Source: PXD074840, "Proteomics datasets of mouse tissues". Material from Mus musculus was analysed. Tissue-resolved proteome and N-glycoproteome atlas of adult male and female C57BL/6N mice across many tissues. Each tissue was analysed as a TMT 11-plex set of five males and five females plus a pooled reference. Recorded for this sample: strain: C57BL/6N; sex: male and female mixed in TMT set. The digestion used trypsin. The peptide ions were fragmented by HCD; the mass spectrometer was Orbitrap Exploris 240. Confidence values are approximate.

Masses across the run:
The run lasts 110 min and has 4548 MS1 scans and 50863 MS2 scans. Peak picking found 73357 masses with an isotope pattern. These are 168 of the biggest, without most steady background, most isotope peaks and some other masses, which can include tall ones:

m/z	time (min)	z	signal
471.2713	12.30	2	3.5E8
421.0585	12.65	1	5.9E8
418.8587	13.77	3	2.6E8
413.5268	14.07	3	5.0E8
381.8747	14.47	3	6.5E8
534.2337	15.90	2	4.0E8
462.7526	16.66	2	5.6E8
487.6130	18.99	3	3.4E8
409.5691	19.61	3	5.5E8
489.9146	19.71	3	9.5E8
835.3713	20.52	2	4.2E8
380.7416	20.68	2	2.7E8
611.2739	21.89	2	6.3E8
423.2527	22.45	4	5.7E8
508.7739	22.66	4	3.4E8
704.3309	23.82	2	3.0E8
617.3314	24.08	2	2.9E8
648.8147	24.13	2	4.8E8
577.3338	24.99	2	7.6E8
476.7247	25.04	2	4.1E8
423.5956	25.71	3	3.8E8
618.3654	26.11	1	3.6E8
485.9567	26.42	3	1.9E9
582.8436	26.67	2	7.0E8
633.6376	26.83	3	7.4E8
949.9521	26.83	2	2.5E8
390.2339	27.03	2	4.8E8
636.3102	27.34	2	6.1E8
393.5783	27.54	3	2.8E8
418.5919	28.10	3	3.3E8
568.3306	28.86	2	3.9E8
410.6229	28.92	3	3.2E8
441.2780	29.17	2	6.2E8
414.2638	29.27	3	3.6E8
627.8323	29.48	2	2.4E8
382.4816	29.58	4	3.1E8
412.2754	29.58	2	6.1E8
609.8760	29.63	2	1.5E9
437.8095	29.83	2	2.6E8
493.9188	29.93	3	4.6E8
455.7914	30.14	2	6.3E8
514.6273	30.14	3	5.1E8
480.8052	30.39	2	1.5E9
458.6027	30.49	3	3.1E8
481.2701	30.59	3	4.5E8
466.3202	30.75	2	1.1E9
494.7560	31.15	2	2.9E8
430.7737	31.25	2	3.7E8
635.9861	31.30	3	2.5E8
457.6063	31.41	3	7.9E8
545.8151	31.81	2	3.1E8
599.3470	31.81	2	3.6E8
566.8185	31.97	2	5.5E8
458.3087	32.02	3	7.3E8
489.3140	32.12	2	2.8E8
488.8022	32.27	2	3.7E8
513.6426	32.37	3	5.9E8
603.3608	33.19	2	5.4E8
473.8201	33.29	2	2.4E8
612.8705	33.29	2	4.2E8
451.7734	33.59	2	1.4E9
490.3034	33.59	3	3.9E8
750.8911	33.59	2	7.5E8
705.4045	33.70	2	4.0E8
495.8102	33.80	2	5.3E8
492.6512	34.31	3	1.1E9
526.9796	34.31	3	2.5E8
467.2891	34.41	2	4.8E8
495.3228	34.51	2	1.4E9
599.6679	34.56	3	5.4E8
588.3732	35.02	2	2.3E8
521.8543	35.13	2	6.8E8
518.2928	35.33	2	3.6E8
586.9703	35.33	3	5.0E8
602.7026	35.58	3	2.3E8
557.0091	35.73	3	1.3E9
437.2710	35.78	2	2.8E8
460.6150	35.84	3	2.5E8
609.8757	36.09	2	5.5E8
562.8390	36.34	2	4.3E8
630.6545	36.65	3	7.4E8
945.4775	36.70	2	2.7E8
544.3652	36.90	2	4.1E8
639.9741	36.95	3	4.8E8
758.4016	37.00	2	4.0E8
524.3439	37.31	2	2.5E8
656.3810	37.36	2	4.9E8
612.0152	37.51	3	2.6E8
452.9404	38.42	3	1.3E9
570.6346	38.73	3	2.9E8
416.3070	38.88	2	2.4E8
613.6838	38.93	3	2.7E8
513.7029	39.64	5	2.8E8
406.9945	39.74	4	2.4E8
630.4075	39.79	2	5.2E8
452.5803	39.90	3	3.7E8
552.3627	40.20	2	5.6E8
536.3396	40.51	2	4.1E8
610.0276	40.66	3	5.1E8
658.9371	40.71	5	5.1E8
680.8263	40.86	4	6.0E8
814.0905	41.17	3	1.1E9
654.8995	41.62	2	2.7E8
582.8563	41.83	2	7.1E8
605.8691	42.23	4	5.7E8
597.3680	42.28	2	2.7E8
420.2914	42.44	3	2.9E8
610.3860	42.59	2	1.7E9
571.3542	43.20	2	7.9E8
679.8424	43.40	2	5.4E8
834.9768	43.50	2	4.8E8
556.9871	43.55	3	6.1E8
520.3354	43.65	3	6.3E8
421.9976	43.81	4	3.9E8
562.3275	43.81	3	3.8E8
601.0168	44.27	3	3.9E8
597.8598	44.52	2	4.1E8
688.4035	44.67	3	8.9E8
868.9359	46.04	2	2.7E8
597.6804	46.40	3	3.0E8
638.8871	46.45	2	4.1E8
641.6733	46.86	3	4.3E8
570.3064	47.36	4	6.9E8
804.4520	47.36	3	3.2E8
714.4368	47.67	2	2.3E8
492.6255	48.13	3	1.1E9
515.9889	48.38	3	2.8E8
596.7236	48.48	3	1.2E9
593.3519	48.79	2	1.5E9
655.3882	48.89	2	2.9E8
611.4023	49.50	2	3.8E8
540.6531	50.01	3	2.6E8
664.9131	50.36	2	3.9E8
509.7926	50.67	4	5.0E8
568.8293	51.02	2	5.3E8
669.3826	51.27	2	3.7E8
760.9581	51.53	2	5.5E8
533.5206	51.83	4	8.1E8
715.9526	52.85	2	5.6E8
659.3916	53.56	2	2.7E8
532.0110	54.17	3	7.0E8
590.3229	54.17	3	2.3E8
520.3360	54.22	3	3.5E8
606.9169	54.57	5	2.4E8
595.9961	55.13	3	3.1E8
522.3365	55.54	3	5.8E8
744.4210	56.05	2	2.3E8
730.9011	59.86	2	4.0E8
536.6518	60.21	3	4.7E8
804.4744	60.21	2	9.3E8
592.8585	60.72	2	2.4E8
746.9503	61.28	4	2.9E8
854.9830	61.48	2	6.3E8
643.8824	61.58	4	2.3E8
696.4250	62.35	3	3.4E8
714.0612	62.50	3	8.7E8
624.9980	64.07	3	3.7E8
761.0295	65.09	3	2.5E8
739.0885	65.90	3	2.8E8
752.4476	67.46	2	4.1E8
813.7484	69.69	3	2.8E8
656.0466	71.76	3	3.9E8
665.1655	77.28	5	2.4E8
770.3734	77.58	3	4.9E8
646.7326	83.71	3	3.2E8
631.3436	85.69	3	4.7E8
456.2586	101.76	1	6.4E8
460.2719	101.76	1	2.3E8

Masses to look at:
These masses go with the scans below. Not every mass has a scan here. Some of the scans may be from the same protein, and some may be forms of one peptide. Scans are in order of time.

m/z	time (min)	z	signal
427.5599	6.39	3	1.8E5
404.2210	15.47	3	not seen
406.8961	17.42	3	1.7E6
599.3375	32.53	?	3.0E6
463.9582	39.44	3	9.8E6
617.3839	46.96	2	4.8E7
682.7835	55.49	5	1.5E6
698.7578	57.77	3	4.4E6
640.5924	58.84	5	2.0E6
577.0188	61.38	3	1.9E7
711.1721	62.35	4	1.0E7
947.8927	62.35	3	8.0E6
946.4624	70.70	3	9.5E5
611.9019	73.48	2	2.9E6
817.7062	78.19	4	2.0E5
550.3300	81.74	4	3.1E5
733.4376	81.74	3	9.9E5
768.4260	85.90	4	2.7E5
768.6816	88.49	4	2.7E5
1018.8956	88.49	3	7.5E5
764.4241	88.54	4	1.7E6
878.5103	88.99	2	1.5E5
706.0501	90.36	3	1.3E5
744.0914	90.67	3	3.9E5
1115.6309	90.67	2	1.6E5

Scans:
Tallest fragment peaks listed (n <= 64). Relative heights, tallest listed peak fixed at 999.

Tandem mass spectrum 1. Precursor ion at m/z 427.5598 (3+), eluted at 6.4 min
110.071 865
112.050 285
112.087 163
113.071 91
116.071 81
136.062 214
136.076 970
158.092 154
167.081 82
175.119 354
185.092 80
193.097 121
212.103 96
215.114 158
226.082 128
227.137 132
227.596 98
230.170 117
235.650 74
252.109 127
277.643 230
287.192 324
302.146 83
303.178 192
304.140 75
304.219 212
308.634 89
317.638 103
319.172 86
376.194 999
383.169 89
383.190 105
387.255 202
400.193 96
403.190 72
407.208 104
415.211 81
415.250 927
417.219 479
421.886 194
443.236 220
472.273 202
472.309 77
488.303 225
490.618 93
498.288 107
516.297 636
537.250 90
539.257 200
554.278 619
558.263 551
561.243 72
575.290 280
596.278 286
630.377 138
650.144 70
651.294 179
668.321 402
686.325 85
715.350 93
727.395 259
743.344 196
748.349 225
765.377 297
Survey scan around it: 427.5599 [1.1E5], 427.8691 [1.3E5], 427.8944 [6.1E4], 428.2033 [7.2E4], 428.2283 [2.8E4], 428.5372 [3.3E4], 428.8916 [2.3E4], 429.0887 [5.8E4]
Annotated peaks:
y1	175.119
y2	303.178
y3	417.219
y4	554.278
y4(2+)	277.643
y5	668.321
y6	765.377
y6(2+)	383.190
b1	287.192
b2	415.250
b3	516.297
b5	727.395
y1-NH3	158.092
y3-NH3	400.193
y4-NH3	537.250
y5-NH3	651.294
y6-NH3	748.349
b3-H2O	498.288
a2	387.255
a3	488.303
p-NH3(3+)	421.886
int. PN	212.103
int. NH	252.109
imm(H)	110.071
imm(R-NH3)	112.087
intact tag	230.170
Peptide call: (tmt)-GQTPNHNQR (confidence 0.99)

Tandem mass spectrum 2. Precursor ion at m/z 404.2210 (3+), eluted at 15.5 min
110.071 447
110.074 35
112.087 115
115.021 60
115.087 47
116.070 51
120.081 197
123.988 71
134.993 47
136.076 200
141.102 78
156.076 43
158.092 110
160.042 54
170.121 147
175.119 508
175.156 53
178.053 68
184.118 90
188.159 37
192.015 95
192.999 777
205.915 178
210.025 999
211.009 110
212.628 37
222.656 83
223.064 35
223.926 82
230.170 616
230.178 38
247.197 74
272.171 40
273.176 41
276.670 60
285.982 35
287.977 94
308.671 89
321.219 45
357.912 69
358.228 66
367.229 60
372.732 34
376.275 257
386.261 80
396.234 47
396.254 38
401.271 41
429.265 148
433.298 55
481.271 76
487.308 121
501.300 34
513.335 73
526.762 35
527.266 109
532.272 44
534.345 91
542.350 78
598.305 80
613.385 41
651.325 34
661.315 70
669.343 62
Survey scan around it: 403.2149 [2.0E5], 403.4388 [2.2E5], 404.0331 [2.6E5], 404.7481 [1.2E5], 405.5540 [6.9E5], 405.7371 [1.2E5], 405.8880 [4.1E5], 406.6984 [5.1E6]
Annotated peaks:
y1	376.275
y2	433.298
b1	367.229
b1(2+)	184.118
b2(2+)	212.628
b3	481.271
a2	396.254
imm(H)	110.071
intact tag	230.170
Peptide call: (tmt)-HGGC(cam)HGK(tmt) (confidence 0.30)

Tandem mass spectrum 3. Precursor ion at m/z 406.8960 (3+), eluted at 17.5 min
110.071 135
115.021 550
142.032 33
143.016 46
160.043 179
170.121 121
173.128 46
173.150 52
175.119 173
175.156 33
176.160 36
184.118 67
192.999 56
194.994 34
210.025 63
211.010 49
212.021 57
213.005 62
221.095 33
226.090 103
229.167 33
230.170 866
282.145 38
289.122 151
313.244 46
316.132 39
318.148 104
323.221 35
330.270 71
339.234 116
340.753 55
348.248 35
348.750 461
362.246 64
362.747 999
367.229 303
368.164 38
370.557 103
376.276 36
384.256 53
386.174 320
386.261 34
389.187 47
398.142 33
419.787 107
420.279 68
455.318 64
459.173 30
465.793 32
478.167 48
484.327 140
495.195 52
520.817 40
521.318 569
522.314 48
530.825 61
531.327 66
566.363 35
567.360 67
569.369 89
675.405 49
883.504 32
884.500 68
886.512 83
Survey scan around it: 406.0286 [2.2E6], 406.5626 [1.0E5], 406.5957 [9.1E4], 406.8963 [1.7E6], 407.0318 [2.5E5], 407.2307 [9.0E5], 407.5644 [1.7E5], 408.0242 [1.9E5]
Annotated peaks: none made
Peptide call: no peptide assigned

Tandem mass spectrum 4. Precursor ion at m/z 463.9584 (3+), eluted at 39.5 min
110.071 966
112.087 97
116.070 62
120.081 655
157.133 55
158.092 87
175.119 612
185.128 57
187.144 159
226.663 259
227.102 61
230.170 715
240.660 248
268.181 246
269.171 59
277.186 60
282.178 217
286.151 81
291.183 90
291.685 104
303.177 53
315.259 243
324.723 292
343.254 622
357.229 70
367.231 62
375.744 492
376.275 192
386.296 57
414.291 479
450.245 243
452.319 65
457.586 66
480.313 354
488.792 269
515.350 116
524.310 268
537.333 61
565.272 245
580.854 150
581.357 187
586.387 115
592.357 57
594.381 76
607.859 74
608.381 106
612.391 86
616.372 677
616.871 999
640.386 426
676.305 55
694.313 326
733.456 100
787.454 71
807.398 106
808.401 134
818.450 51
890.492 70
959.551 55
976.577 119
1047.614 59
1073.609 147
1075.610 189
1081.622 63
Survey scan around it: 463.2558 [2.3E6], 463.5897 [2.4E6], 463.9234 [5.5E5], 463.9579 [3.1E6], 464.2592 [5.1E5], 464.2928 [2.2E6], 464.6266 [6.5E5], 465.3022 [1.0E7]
Annotated peaks:
y1	175.119
y4(2+)	375.744
y6	976.577
y6(2+)	488.792
y7	1047.614
y7(2+)	524.310
b1	343.254
b2	414.291
b4	640.386
b5	787.454
b7(2+)	608.381
y1-NH3	158.092
y2-NH3	515.350
y3-NH3	586.387
y4-NH3	733.456
y4-NH3(2+)	367.231
y6-NH3	959.551
a1	315.259
a2	386.296
a4	612.391
imm(R-NH3)	112.087
imm(F)	120.081
intact tag	230.170
Peptide call: (tmt)-LAPEFAK(tmt)R (confidence 0.99)
Further peaks fit a co-eluting peptide: (tmt)-IHTLEDFQR (3+, m/z 463.26): y2 303.177, y3 450.245, b2 480.313, y4 565.272, b3 581.357, y5 694.313, y6 807.398

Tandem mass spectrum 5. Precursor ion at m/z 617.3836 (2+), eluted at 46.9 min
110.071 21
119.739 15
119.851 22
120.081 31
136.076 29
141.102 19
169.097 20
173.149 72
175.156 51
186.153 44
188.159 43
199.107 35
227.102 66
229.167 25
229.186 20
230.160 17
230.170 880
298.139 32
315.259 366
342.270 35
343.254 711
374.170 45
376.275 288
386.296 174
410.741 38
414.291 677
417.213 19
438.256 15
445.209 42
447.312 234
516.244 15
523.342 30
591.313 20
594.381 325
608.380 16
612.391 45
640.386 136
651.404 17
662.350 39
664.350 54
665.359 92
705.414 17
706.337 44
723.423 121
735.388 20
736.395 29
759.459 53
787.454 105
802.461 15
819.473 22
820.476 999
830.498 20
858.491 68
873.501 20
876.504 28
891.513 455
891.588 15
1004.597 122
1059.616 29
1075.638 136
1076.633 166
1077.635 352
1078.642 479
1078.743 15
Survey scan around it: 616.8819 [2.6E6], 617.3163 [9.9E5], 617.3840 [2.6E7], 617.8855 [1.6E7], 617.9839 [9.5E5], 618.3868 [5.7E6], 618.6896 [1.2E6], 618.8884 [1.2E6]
Relative to scan 4, the neutral mass is about 156.10 Da lighter. Shared peaks include scan 4's b1, b2, b4 and b5. Shifted by that mass, divided by the ion's charge: that scan's y6 to 820.476 (y5 here), y6(2+) to 410.741 (y5(2+) here), y7 to 891.513 (y6 here).
Annotated peaks:
y1	376.275
y2	447.312
y3	594.381
y4	723.423
y5	820.476
y5(2+)	410.741
y6	891.513
b1	343.254
b2	414.291
b4	640.386
b5	787.454
b6	858.491
y4-H2O	705.414
y5-H2O	802.461
y6-H2O	873.501
a1	315.259
a2	386.296
a4	612.391
a5	759.459
a6	830.498
p-H2O(2+)	608.380
int. AP-CO	141.102
int. AP	169.097
int. PE-CO	199.107
int. PE	227.102
int. APE	298.139
int. PEF	374.170
int. APEF	445.209
imm(F)	120.081
intact tag	230.170
Peptide call: (tmt)-LAPEFAK(tmt) (confidence 0.99)

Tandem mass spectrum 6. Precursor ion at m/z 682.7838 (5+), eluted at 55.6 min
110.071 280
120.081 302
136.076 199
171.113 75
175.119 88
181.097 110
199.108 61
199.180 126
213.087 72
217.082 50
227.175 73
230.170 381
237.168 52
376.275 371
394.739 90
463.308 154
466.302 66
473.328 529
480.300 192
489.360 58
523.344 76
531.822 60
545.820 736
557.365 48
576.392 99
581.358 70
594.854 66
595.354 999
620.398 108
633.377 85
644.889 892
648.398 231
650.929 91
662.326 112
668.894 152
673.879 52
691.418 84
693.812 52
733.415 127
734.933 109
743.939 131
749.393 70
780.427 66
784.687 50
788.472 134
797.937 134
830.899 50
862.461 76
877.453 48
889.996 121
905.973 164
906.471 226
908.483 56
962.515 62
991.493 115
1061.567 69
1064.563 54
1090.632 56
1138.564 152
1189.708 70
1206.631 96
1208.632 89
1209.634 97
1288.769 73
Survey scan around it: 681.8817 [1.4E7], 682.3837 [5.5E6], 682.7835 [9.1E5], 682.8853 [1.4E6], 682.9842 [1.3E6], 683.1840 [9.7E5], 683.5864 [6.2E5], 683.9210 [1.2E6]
Annotated peaks:
y1	376.275
y2	473.328
y2(2+)	237.168
y3	620.398
y4	780.427
y5	908.483
y6(2+)	633.377
y7(2+)	668.894
y8(2+)	733.415
y9(2+)	797.937
y10(2+)	862.461
y11(2+)	905.973
y12(2+)	962.515
y14(2+)	1061.567
b5(2+)	480.300
b6	1090.632
b6(2+)	545.820
b7	1189.708
b7(2+)	595.354
b8	1288.769
b8(2+)	644.889
b10(2+)	743.939
b10-H2O(2+)	734.933
b16-NH3(2+)	1064.563
int. PT-CO	171.113
int. PT-H2O	181.097
int. PT	199.108
int. ES	217.082
int. AK(tmt)Q	557.365
imm(F)	120.081
intact tag	230.170
y11(2+) iso1	906.471
Peptide call: (tmt)-K(tmt)GESVMVVPTLSEEEAK(tmt)QC(cam)FPK(tmt) (confidence 0.99)

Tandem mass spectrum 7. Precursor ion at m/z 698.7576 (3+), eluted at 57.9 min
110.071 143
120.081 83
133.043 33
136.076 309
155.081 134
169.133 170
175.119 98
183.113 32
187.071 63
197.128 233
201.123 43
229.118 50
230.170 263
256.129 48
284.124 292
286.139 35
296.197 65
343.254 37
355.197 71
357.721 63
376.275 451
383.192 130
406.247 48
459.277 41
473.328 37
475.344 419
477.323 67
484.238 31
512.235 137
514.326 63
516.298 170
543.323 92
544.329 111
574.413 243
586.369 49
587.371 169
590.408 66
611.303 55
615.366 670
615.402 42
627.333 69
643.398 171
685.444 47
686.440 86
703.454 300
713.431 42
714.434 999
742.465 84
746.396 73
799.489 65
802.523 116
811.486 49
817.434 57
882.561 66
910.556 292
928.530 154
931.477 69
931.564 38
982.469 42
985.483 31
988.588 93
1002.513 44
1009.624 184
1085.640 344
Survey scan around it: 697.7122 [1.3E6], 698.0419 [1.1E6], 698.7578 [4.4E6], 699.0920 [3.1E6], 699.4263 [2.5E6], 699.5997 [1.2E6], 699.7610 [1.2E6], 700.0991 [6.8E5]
Annotated peaks:
y1	376.275
y2	475.344
y3	574.413
y4	703.454
y5	802.523
y6	931.564
y7	988.588
y8	1085.640
y8(2+)	543.323
b3	459.277
b4	516.298
b5	615.366
b6	714.434
b7	811.486
b8	910.556
b9	1009.624
y4-H2O	685.444
a5	587.371
a6	686.440
a8	882.561
int. PG	155.081
int. VP-CO	169.133
int. GE	187.071
int. VP	197.128
int. EV-CO	201.123
int. EV	229.118
int. PGE	284.124
int. GEV	286.139
int. VVP	296.197
int. VPGE	383.192
int. PGEVE	512.235
int. PGEVEV	611.303
intact tag	230.170
Peptide call: (tmt)-GTAGVVPVVPGEVEVVK(tmt) (confidence 0.99)

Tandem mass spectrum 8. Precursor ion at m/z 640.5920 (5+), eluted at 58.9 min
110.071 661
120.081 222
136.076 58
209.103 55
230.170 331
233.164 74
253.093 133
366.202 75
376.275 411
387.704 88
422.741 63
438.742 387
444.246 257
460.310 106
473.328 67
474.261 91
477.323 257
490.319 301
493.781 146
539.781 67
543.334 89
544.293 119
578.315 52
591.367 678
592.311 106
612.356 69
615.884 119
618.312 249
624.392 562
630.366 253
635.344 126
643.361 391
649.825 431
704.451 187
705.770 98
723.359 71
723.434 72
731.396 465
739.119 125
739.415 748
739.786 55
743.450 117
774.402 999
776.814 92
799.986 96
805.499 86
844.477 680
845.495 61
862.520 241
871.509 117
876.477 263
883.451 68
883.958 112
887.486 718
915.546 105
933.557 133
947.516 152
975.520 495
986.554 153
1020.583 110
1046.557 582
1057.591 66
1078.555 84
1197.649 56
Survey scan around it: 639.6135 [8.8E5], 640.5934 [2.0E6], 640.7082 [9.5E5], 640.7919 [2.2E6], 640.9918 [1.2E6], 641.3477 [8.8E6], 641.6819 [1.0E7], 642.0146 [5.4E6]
Annotated peaks:
y1	376.275
y3(2+)	460.310
y6(2+)	615.884
y10(2+)	799.986
y14(3+)	739.119
y15(3+)	776.814
b3	543.334
b4	630.366
b5	743.450
b6	871.509
b4-H2O	612.356
intact tag	230.170
Peptide call: (tmt)-VVDSLQLTGTK(tmt)PVATPVDWK(tmt)K(tmt) (confidence 0.90)
Further peaks fit a co-eluting peptide: (tmt)-MQELLMAHDFTK(tmt) (3+, m/z 641.35): y2 477.323, b3 618.312, y3 624.392, b4 731.396, y4 739.415, b5 844.477, y5 876.477, y6 947.516, b6 975.520, b7 1046.557, y7 1078.555

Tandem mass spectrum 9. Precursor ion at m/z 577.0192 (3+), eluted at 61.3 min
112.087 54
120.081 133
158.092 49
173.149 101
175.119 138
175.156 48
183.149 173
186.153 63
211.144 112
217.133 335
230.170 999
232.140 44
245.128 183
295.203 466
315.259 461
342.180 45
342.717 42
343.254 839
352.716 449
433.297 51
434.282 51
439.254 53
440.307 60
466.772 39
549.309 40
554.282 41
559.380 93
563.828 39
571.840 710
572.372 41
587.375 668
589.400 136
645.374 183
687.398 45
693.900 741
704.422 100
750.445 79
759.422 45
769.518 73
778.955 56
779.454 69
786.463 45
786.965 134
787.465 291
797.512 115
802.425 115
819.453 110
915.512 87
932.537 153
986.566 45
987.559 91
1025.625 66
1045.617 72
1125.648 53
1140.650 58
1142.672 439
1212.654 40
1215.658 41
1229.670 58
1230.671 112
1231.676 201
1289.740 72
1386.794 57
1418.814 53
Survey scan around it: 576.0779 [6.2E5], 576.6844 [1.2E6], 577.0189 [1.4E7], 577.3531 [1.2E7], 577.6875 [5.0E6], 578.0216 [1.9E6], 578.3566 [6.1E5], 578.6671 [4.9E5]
Annotated peaks:
y1	175.119
y2	232.140
y3	589.400
y3(2+)	295.203
y4	704.422
y4(2+)	352.716
y5	819.453
y6	932.537
y6(2+)	466.772
y7	1045.617
y8	1142.672
y8(2+)	571.840
y9	1289.740
y9(2+)	645.374
y10	1386.794
y10(2+)	693.900
b1	343.254
b2	440.307
b3	587.375
b5	797.512
b7	1025.625
b8	1140.650
y1-NH3	158.092
y3-NH3	572.372
y4-NH3	687.398
y5-NH3	802.425
y6-NH3	915.512
y8-NH3	1125.648
a1	315.259
a3	559.380
a5	769.518
int. PI-CO	183.149
int. PI	211.144
int. PF-CO	217.133
int. PF	245.128
int. PFP	342.180
int. PIID	439.254
int. PIIDD	554.282
imm(R-NH3)	112.087
imm(F)	120.081
intact tag	230.170
Peptide call: (tmt)-LPFPIIDDK(tmt)GR (confidence 0.99)

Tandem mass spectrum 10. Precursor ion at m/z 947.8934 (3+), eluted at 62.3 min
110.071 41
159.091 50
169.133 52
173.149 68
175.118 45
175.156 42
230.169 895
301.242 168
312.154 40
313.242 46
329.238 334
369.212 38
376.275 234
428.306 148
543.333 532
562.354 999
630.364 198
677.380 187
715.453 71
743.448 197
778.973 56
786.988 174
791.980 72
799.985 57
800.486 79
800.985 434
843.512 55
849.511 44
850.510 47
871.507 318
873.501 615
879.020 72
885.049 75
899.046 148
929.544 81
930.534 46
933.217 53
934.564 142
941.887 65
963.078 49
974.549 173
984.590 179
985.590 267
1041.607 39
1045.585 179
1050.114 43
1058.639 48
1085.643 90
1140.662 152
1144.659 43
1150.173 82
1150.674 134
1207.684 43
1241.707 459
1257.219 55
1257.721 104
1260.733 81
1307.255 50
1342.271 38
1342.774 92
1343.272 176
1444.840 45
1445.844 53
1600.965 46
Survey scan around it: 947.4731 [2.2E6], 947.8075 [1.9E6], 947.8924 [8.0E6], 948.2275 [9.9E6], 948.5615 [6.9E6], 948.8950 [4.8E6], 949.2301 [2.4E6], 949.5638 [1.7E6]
Against scan 8, the neutral mass is about 357.27 Da lighter. Shared peaks include scan 8's b3, b4, b5, b6 and y1.
Annotated peaks:
y1	376.275
y2	562.354
y3	677.380
y5	873.501
y6	974.549
y7	1045.585
y8	1144.659
y9	1241.707
y10(2+)	799.985
y11(2+)	850.510
y12(2+)	879.020
y13(2+)	929.544
y15(2+)	1050.114
y17(2+)	1150.173
y18(2+)	1207.684
y19(2+)	1257.219
b1	329.238
b2	428.306
b3	543.333
b4	630.364
b5	743.448
b6	871.507
b7	984.590
b8	1085.643
b11	1600.965
b11(2+)	800.985
b12(2+)	849.511
b13(2+)	899.046
b14(2+)	934.564
b18(2+)	1140.662
y15-NH3(2+)	1041.607
b11-H2O(2+)	791.980
a1	301.242
a5	715.453
a6	843.512
p-H2O(3+)	941.887
int. PVD	312.154
int. PVAT	369.212
imm(W)	159.091
intact tag	230.169
y10(2+) iso1	800.486
y17(2+) iso1	1150.674
y19(2+) iso1	1257.721
Peptide call: (tmt)-VVDSLQLTGTK(tmt)PVATPVDWK(tmt) (confidence 0.99)

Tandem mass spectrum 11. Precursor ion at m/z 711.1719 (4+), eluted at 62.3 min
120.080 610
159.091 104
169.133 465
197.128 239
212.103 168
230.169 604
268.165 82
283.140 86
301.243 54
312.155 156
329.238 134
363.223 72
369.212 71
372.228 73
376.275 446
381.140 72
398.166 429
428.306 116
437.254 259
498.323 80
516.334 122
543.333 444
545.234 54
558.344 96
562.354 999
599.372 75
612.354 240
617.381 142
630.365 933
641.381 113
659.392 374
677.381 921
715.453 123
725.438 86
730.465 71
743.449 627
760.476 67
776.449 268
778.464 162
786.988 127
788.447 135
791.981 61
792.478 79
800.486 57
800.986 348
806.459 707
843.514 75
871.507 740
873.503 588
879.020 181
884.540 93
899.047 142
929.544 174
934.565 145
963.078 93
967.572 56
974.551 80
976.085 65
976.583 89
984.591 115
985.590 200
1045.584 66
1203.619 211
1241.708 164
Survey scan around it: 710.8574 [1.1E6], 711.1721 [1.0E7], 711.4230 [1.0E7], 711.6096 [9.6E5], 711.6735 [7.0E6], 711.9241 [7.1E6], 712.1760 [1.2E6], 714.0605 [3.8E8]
The same neutral mass as scan 10, in a different charge state and at about the same time. Recurring here: that scan's y2, y3, y5, y6, y7, y9, y12(2+) and y13(2+).
Annotated peaks:
y1	376.275
y2	562.354
y3	677.381
y4	776.449
y5	873.503
y5(2+)	437.254
y6	974.551
y7	1045.584
y9	1241.708
y12(2+)	879.020
y13(2+)	929.544
b1	329.238
b2	428.306
b3	543.333
b4	630.365
b5	743.449
b6	871.507
b7	984.591
b11(2+)	800.986
b13(2+)	899.047
b14(2+)	934.565
b4-H2O	612.354
b5-H2O	725.438
b7-NH3	967.572
b11-H2O(2+)	791.981
b11-NH3(2+)	792.478
b15-H2O(2+)	976.085
b15-NH3(2+)	976.583
a1	301.243
a5	715.453
a6	843.514
int. PV-CO	169.133
int. PV	197.128
int. PVA	268.165
int. PVD	312.155
int. PVAT	369.212
int. GTK(tmt)-H2O	498.323
int. GTK(tmt)	516.334
int. TGTK(tmt)	617.381
imm(W)	159.091
intact tag	230.169
Peptide call: (tmt)-VVDSLQLTGTK(tmt)PVATPVDWK(tmt) (confidence 0.99)

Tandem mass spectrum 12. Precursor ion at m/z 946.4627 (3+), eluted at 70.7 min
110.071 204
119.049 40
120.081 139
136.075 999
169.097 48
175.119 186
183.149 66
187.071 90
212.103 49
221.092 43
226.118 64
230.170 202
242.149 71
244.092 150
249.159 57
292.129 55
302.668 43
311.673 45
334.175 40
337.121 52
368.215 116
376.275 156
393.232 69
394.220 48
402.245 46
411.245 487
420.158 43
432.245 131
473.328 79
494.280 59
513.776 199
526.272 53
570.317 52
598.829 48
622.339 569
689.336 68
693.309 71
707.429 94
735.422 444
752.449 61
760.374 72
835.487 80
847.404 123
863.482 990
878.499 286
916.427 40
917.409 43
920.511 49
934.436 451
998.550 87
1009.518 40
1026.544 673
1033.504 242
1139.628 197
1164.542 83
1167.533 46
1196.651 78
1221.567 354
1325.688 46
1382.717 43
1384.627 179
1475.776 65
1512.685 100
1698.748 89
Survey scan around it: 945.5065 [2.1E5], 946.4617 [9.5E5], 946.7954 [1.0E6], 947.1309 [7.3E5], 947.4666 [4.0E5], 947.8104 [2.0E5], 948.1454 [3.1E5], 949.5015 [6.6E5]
Annotated peaks:
y1	175.119
y3	411.245
y4	526.272
y5	689.336
y6	760.374
y7	847.404
y8	934.436
y9	1033.504
y10	1164.542
y11	1221.567
y12	1384.627
y14	1512.685
y16	1698.748
b1	393.232
b2	494.280
b3	622.339
b4	735.422
b5	863.482
b6	1026.544
b7	1139.628
b8	1196.651
b9	1325.688
b10	1382.717
y3-NH3	394.220
y8-H2O	916.427
y8-NH3	917.409
b6-NH3	1009.518
a4	707.429
a5	835.487
a6	998.550
int. GE	187.071
int. YG	221.092
int. QL	242.149
int. GEG	244.092
int. QY	292.129
int. YIG	334.175
imm(H)	110.071
imm(Y)	136.075
intact tag	230.170
Peptide call: (tmt)-YTQLQYIGEGAYGMVSSAYDHVR (confidence 0.99)

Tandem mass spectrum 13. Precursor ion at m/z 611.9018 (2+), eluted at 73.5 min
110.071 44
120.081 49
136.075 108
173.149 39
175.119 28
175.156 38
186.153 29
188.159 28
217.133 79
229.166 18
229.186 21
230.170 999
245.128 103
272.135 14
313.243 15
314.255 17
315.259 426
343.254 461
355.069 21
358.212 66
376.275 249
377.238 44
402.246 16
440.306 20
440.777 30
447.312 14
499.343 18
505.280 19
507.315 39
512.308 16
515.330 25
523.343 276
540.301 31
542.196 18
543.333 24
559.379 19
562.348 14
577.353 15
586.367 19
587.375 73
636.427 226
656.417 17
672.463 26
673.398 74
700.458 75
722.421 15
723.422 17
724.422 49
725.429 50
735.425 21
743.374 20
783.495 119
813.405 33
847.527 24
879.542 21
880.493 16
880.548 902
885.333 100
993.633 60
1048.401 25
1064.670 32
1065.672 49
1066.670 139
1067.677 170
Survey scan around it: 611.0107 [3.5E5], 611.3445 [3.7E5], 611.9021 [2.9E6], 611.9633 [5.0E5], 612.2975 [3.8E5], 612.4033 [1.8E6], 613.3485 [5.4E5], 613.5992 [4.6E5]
Annotated peaks: none made
Peptide call: not identified

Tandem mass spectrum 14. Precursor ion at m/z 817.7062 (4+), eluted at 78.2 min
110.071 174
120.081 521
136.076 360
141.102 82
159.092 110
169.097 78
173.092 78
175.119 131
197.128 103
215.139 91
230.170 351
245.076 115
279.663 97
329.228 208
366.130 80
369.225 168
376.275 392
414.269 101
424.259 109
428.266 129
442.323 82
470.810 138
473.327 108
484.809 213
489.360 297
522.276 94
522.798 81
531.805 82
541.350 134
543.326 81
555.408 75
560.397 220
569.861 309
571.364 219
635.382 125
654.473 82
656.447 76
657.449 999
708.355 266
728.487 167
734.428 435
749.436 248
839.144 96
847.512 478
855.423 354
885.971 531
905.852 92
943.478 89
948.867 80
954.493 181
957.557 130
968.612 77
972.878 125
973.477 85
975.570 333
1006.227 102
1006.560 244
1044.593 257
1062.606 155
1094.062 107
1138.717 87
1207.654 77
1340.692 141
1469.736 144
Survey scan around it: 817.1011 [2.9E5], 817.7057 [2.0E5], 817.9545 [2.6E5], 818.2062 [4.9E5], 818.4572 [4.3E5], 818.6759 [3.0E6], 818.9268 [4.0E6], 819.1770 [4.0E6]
Annotated peaks:
y1	175.119
y5	543.326
y14(2+)	885.971
y15(2+)	943.478
y18(2+)	1094.062
b3(2+)	279.663
b6(2+)	428.266
b7	968.612
b7(2+)	484.809
b8(2+)	541.350
b9	1138.717
b9(2+)	569.861
b10(2+)	635.382
b12(2+)	749.436
intact tag	230.170
Peptide call: (tmt)-GRDLAILLGMLDPVEK(tmt)DANNMPVTAR (confidence 0.90)
Further peaks fit a co-eluting peptide: (tmt)-IVEYLQSYDEITAMTGDGVNDAPALK(tmt) (4+, m/z 818.68): y1 376.275, b2 442.323, y2 489.360, y3 560.397, b3 571.364, y4 657.449, y5 728.487, b4 734.428, b5 847.512, y7 957.557, b6 975.570, b7 1062.606, b9 1340.692, b10 1469.736

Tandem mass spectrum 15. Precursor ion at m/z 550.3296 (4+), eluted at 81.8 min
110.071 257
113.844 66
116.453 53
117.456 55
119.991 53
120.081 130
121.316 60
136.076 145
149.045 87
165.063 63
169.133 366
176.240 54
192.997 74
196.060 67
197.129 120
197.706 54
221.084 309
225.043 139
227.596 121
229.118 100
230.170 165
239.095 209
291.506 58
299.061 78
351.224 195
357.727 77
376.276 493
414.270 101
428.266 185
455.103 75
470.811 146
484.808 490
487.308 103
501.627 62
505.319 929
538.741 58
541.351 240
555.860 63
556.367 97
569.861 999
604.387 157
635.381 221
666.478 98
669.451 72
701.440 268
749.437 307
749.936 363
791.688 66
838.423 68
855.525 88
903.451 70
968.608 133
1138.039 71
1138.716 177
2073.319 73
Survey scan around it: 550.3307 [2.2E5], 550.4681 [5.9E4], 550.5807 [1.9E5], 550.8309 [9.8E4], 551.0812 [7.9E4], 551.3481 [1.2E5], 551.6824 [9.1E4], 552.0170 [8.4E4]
Relative to scan 14, this peptide measures about 1069.51 Da lighter. Shared peaks include that scan's b6(2+), b7, b7(2+), b8(2+), b9, b9(2+), b10(2+) and b12(2+). Moved by the same mass, divided by the ion's charge: that scan's y14(2+) to 351.224 (y4(2+) here).
Annotated peaks:
y1	376.276
y2	505.319
y3	604.387
y4	701.440
y4(2+)	351.224
b6	855.525
b6(2+)	428.266
b7	968.608
b7(2+)	484.808
b8(2+)	541.351
b9	1138.716
b9(2+)	569.861
b10(2+)	635.381
b12(2+)	749.437
y2-H2O	487.308
int. PV-CO	169.133
int. PV	197.129
int. DL	229.118
intact tag	230.170
b12(2+) iso1	749.936
Peptide call: (tmt)-GRDLAILLGMLDPVEK(tmt) (confidence 0.99)

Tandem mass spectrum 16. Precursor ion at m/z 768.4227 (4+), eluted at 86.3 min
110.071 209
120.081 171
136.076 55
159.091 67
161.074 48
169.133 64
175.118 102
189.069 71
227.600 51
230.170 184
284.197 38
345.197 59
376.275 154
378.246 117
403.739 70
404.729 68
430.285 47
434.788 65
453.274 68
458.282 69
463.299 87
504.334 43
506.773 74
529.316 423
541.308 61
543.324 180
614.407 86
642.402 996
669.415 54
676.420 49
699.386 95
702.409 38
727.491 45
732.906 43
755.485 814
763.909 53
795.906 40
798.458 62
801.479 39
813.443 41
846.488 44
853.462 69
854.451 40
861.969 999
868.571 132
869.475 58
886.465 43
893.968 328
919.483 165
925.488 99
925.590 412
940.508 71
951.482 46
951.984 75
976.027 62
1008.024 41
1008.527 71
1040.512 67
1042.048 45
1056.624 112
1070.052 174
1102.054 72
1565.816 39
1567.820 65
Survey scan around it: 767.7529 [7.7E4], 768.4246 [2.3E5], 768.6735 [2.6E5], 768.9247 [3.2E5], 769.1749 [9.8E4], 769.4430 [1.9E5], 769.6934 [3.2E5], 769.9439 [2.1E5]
Annotated peaks:
y1	175.118
y5	543.324
y12(2+)	795.906
y14(2+)	893.968
y15(2+)	951.482
y16(2+)	1008.024
y18(2+)	1102.054
b1	345.197
b2	458.282
b3	529.316
b4	642.402
b5	755.485
b6	868.571
b7	925.590
b8	1056.624
y8-CH4SO	854.451
y9-CH4SO	925.488
y10-CH4SO	1040.512
y12-CH4SO(2+)	763.909
y14-CH4SO(2+)	861.969
y15-CH4SO(2+)	919.483
y16-CH4SO(2+)	976.027
y18-CH4SO(2+)	1070.052
a2	430.285
a4	614.407
a5	727.491
int. GM-CO	161.074
int. GM	189.069
int. LLG	284.197
int. PVEK(tmt)D	798.458
intact tag	230.170
y15(2+) iso1	951.984
y16(2+) iso1	1008.527
Peptide call: (tmt)-DLAILLGMLDPVEK(tmt)DANNM(ox)PVTAR (confidence 0.99)

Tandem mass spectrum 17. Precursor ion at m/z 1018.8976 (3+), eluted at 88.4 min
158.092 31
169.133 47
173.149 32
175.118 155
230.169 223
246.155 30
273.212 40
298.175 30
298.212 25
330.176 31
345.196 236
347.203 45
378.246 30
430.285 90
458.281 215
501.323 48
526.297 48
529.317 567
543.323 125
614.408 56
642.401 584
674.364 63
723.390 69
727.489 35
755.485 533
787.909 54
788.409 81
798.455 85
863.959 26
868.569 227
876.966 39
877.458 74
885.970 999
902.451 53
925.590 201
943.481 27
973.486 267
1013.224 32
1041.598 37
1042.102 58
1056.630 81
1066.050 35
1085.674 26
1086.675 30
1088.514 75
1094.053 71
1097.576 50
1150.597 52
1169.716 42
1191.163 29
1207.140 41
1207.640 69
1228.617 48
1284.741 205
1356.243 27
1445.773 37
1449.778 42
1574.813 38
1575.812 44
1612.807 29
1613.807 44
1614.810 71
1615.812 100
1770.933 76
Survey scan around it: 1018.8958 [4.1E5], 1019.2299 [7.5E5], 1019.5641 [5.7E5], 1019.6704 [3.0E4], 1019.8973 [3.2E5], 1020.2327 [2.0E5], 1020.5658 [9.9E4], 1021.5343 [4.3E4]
Compared with scan 16, this peptide measures about 15.99 Da lighter. Shared peaks include that scan's b3, b4, b5, b6, b7, b8, y1 and y5. Shifted by that mass, divided by the ion's charge: that scan's y12(2+) to 787.909, y14(2+) to 885.970, y15(2+) to 943.481, y18(2+) to 1094.053.
Annotated peaks:
y1	175.118
y2	246.155
y3	347.203
y5	543.323
y6	674.364
y7	788.409
y8	902.451
y9	973.486
y10	1088.514
y11	1445.773
y11(2+)	723.390
y12	1574.813
y12(2+)	787.909
y14	1770.933
y14(2+)	885.970
y15(2+)	943.481
y18(2+)	1094.053
y19(2+)	1150.597
y20(2+)	1207.140
b1	345.196
b2	458.281
b3	529.317
b4	642.401
b5	755.485
b6	868.569
b7	925.590
b8	1056.630
b9	1169.716
b10	1284.741
b15(2+)	1041.598
b18(2+)	1191.163
y1-NH3	158.092
y3-NH3	330.176
y5-NH3	526.297
y14-H2O(2+)	876.966
y14-NH3(2+)	877.458
a2	430.285
a3	501.323
a4	614.408
a5	727.489
p-NH3(3+)	1013.224
int. PVT	298.175
int. LAI	298.212
int. PVEK(tmt)D	798.455
intact tag	230.169
b15(2+) iso1	1042.102
y20(2+) iso1	1207.640
y12 iso1	1575.812
Peptide call: (tmt)-DLAILLGMLDPVEK(tmt)DANNMPVTAR (confidence 0.99)

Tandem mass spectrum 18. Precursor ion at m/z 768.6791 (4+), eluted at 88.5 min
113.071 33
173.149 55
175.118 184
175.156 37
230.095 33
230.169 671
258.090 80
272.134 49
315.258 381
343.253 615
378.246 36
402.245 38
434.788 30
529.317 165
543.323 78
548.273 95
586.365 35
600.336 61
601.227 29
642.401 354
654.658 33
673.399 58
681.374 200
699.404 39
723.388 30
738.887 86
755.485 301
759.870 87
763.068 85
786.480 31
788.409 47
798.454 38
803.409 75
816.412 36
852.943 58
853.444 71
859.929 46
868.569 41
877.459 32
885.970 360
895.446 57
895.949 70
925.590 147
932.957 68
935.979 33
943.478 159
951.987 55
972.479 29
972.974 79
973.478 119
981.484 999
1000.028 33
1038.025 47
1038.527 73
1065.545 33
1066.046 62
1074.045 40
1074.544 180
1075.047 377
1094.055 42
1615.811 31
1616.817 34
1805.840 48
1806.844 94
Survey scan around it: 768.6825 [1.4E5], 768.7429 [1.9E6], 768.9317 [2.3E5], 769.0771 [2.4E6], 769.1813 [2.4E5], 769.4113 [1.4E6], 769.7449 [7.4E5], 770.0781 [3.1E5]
Annotated peaks:
y1	175.118
y5	543.323
y7	788.409
y9	973.478
y11(2+)	723.388
y14(2+)	885.970
y15(2+)	943.478
y16(2+)	1000.028
b3	529.317
b4	642.401
b5	755.485
b6	868.569
b7	925.590
y14-NH3(2+)	877.459
int. PVEK(tmt)D	798.454
intact tag	230.169
Peptide call: (tmt)-DLAILLGM(ox)LDPVEK(tmt)DANNMPVTAR via the M+1 peak (confidence 0.85)

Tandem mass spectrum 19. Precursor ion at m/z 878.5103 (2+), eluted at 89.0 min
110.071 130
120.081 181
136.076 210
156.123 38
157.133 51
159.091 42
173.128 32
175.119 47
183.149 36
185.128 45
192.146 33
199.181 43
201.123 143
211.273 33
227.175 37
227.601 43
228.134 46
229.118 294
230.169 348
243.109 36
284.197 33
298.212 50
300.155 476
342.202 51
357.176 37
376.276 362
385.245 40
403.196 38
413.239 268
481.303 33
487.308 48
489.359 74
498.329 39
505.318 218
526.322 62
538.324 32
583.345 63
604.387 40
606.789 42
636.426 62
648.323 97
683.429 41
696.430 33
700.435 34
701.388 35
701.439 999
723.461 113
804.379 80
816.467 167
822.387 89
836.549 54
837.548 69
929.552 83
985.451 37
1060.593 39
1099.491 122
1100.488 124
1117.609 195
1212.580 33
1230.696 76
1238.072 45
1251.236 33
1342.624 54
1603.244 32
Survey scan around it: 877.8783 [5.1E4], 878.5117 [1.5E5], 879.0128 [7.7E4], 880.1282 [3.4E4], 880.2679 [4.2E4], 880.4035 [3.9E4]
Relative to scan 15, this peptide measures about 442.28 Da lighter. Recurring here: scan 15's y1, y2, y3 and y4. Moved by the same mass: scan 15's b6 to 413.239 (b4 here), b7 to 526.322 (b5 here), b9 to 696.430 (b7 here).
Annotated peaks:
y1	376.276
y2	505.318
y3	604.387
y4	701.439
y5	816.467
y6	929.552
y7	1060.593
y8	1117.609
y9	1230.696
b2	229.118
b3	300.155
b4	413.239
b5	526.322
b7	696.430
y2-H2O	487.308
y4-H2O	683.429
a2	201.123
a4	385.245
a5	498.329
int. LA-CO	157.133
int. LA	185.128
int. IL-CO	199.181
int. IL	227.175
int. LLG	284.197
int. LAI	298.212
intact tag	230.169
Peptide call: DLAILLGMLDPVEK(tmt) (confidence 0.99)

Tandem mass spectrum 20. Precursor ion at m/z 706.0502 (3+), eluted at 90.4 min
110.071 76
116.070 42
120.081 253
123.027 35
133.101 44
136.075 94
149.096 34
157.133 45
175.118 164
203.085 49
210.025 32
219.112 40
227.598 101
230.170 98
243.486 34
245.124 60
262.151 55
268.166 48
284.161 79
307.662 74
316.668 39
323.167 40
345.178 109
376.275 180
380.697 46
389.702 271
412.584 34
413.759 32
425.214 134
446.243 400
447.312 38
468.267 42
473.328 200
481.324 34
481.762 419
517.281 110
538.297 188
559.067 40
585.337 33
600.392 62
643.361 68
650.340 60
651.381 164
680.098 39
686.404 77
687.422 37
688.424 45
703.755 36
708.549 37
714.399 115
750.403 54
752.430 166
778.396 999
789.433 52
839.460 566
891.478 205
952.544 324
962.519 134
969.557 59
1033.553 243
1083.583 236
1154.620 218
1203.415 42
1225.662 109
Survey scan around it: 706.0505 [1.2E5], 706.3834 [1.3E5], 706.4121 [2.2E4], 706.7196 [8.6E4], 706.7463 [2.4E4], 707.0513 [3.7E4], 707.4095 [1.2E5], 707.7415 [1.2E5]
Annotated peaks:
y1	175.118
y2	262.151
y3	425.214
y4	538.297
y5	651.381
y6	752.430
y7	839.460
y8	952.544
y9	1083.583
y10	1154.620
y11	1225.662
b4	650.340
b6	778.396
b7	891.478
b8	962.519
b9	1033.553
y2-NH3	245.124
y8-NH3(2+)	468.267
b5-CH4SO	643.361
b6-CH4SO	714.399
b9-CH4SO	969.557
a6	750.403
int. AM	203.085
imm(Y)	136.075
intact tag	230.170
Peptide call: (tmt)-AM(ox)TTGAIAAMLSTILYSR (confidence 0.99)

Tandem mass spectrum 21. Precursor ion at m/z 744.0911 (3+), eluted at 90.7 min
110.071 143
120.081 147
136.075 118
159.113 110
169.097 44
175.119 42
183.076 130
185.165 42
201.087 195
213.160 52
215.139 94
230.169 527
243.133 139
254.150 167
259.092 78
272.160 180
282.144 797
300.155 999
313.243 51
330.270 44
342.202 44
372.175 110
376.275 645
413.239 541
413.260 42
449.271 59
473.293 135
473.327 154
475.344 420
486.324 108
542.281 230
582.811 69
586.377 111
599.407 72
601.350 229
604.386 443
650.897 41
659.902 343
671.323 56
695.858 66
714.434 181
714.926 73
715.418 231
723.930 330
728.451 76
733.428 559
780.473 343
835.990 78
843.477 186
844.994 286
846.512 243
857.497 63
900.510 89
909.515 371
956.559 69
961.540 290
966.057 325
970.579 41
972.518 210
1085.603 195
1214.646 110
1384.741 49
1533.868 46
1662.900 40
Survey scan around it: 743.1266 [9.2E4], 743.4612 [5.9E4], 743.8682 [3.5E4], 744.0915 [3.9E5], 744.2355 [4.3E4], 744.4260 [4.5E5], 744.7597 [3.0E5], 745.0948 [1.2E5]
Annotated peaks:
y1	376.275
y2	475.344
y3	604.386
y4	733.428
y5	846.512
y6	961.540
y7(2+)	659.902
y8(2+)	723.930
y9(2+)	780.473
y10(2+)	844.994
y11(2+)	909.515
y12(2+)	966.057
b2	201.087
b3	300.155
b4	413.239
b5	542.281
b6	671.323
b10	1384.741
y3-H2O	586.377
y4-H2O	715.418
y7-H2O(2+)	650.897
y8-H2O(2+)	714.926
y10-H2O(2+)	835.990
y11-H2O(2+)	900.510
b2-H2O	183.076
b3-H2O	282.144
a3	272.160
int. VL-CO	185.165
int. VL	213.160
int. LE-CO	215.139
int. LE	243.133
int. EE	259.092
int. VLE	342.202
int. LEE	372.175
int. K(tmt)D	473.293
int. QK(tmt)	486.324
int. LQK(tmt)	599.407
int. QK(tmt)D	601.350
int. LQK(tmt)D	714.434
int. ELQK(tmt)	728.451
intact tag	230.169
Peptide call: (ac)-ASVLEELQK(tmt)DLEEVK(tmt) (confidence 0.99)

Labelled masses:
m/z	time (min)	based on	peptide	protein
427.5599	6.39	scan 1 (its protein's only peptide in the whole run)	(tmt)-GQTPNHNQR	Smpd3 (rests on one peptide)
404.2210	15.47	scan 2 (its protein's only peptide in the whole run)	(tmt)-HGGC(cam)HGK(tmt) (only a guess)	Gcnt2, if the peptide is right (rests on one peptide)
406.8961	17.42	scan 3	unassigned	-
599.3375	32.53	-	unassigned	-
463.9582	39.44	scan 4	(tmt)-LAPEFAK(tmt)R	Prdx6
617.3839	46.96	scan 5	(tmt)-LAPEFAK(tmt)	Prdx6
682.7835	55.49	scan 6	(tmt)-K(tmt)GESVMVVPTLSEEEAK(tmt)QC(cam)FPK(tmt)	Prdx6
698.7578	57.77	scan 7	(tmt)-GTAGVVPVVPGEVEVVK(tmt)	Mapk3
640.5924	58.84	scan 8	(tmt)-VVDSLQLTGTK(tmt)PVATPVDWK(tmt)K(tmt)	Prdx6
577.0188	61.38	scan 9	(tmt)-LPFPIIDDK(tmt)GR	Prdx6
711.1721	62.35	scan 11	(tmt)-VVDSLQLTGTK(tmt)PVATPVDWK(tmt)	Prdx6
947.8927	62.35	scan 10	(tmt)-VVDSLQLTGTK(tmt)PVATPVDWK(tmt)	Prdx6
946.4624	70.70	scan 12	(tmt)-YTQLQYIGEGAYGMVSSAYDHVR	Mapk3
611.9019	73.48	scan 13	unassigned	-
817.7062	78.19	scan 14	(tmt)-GRDLAILLGMLDPVEK(tmt)DANNMPVTAR	a variant or close relative of Prdx6
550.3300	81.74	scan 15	(tmt)-GRDLAILLGMLDPVEK(tmt)	Prdx6
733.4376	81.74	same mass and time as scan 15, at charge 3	(tmt)-GRDLAILLGMLDPVEK(tmt)	Prdx6
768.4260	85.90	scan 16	(tmt)-DLAILLGMLDPVEK(tmt)DANNM(ox)PVTAR	a variant or close relative of Prdx6
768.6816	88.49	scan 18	(tmt)-DLAILLGM(ox)LDPVEK(tmt)DANNMPVTAR via the M+1 peak	a variant or close relative of Prdx6
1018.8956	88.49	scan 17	(tmt)-DLAILLGMLDPVEK(tmt)DANNMPVTAR	a variant or close relative of Prdx6
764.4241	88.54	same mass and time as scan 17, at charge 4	(tmt)-DLAILLGMLDPVEK(tmt)DANNMPVTAR	a variant or close relative of Prdx6
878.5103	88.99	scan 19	DLAILLGMLDPVEK(tmt)	Prdx6
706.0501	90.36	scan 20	(tmt)-AM(ox)TTGAIAAMLSTILYSR	Psmb1
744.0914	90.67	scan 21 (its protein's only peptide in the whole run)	(ac)-ASVLEELQK(tmt)DLEEVK(tmt)	Cacybp (rests on one peptide)
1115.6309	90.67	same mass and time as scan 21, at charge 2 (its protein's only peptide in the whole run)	(ac)-ASVLEELQK(tmt)DLEEVK(tmt)	Cacybp (rests on one peptide)

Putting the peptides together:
- Scans 4, 5, 6, 8, 9, 10, 11, 14, 15, 16, 17, 18 and 19: 10 peptides of Peroxiredoxin-6 (Prdx6, O08709) or of its close relatives.
- Scans 7 and 12: 2 peptides of Mitogen-activated protein kinase 3 (Mapk3, Q63844). These scans cover residues 17-33 and 43-65 of its 380 residues.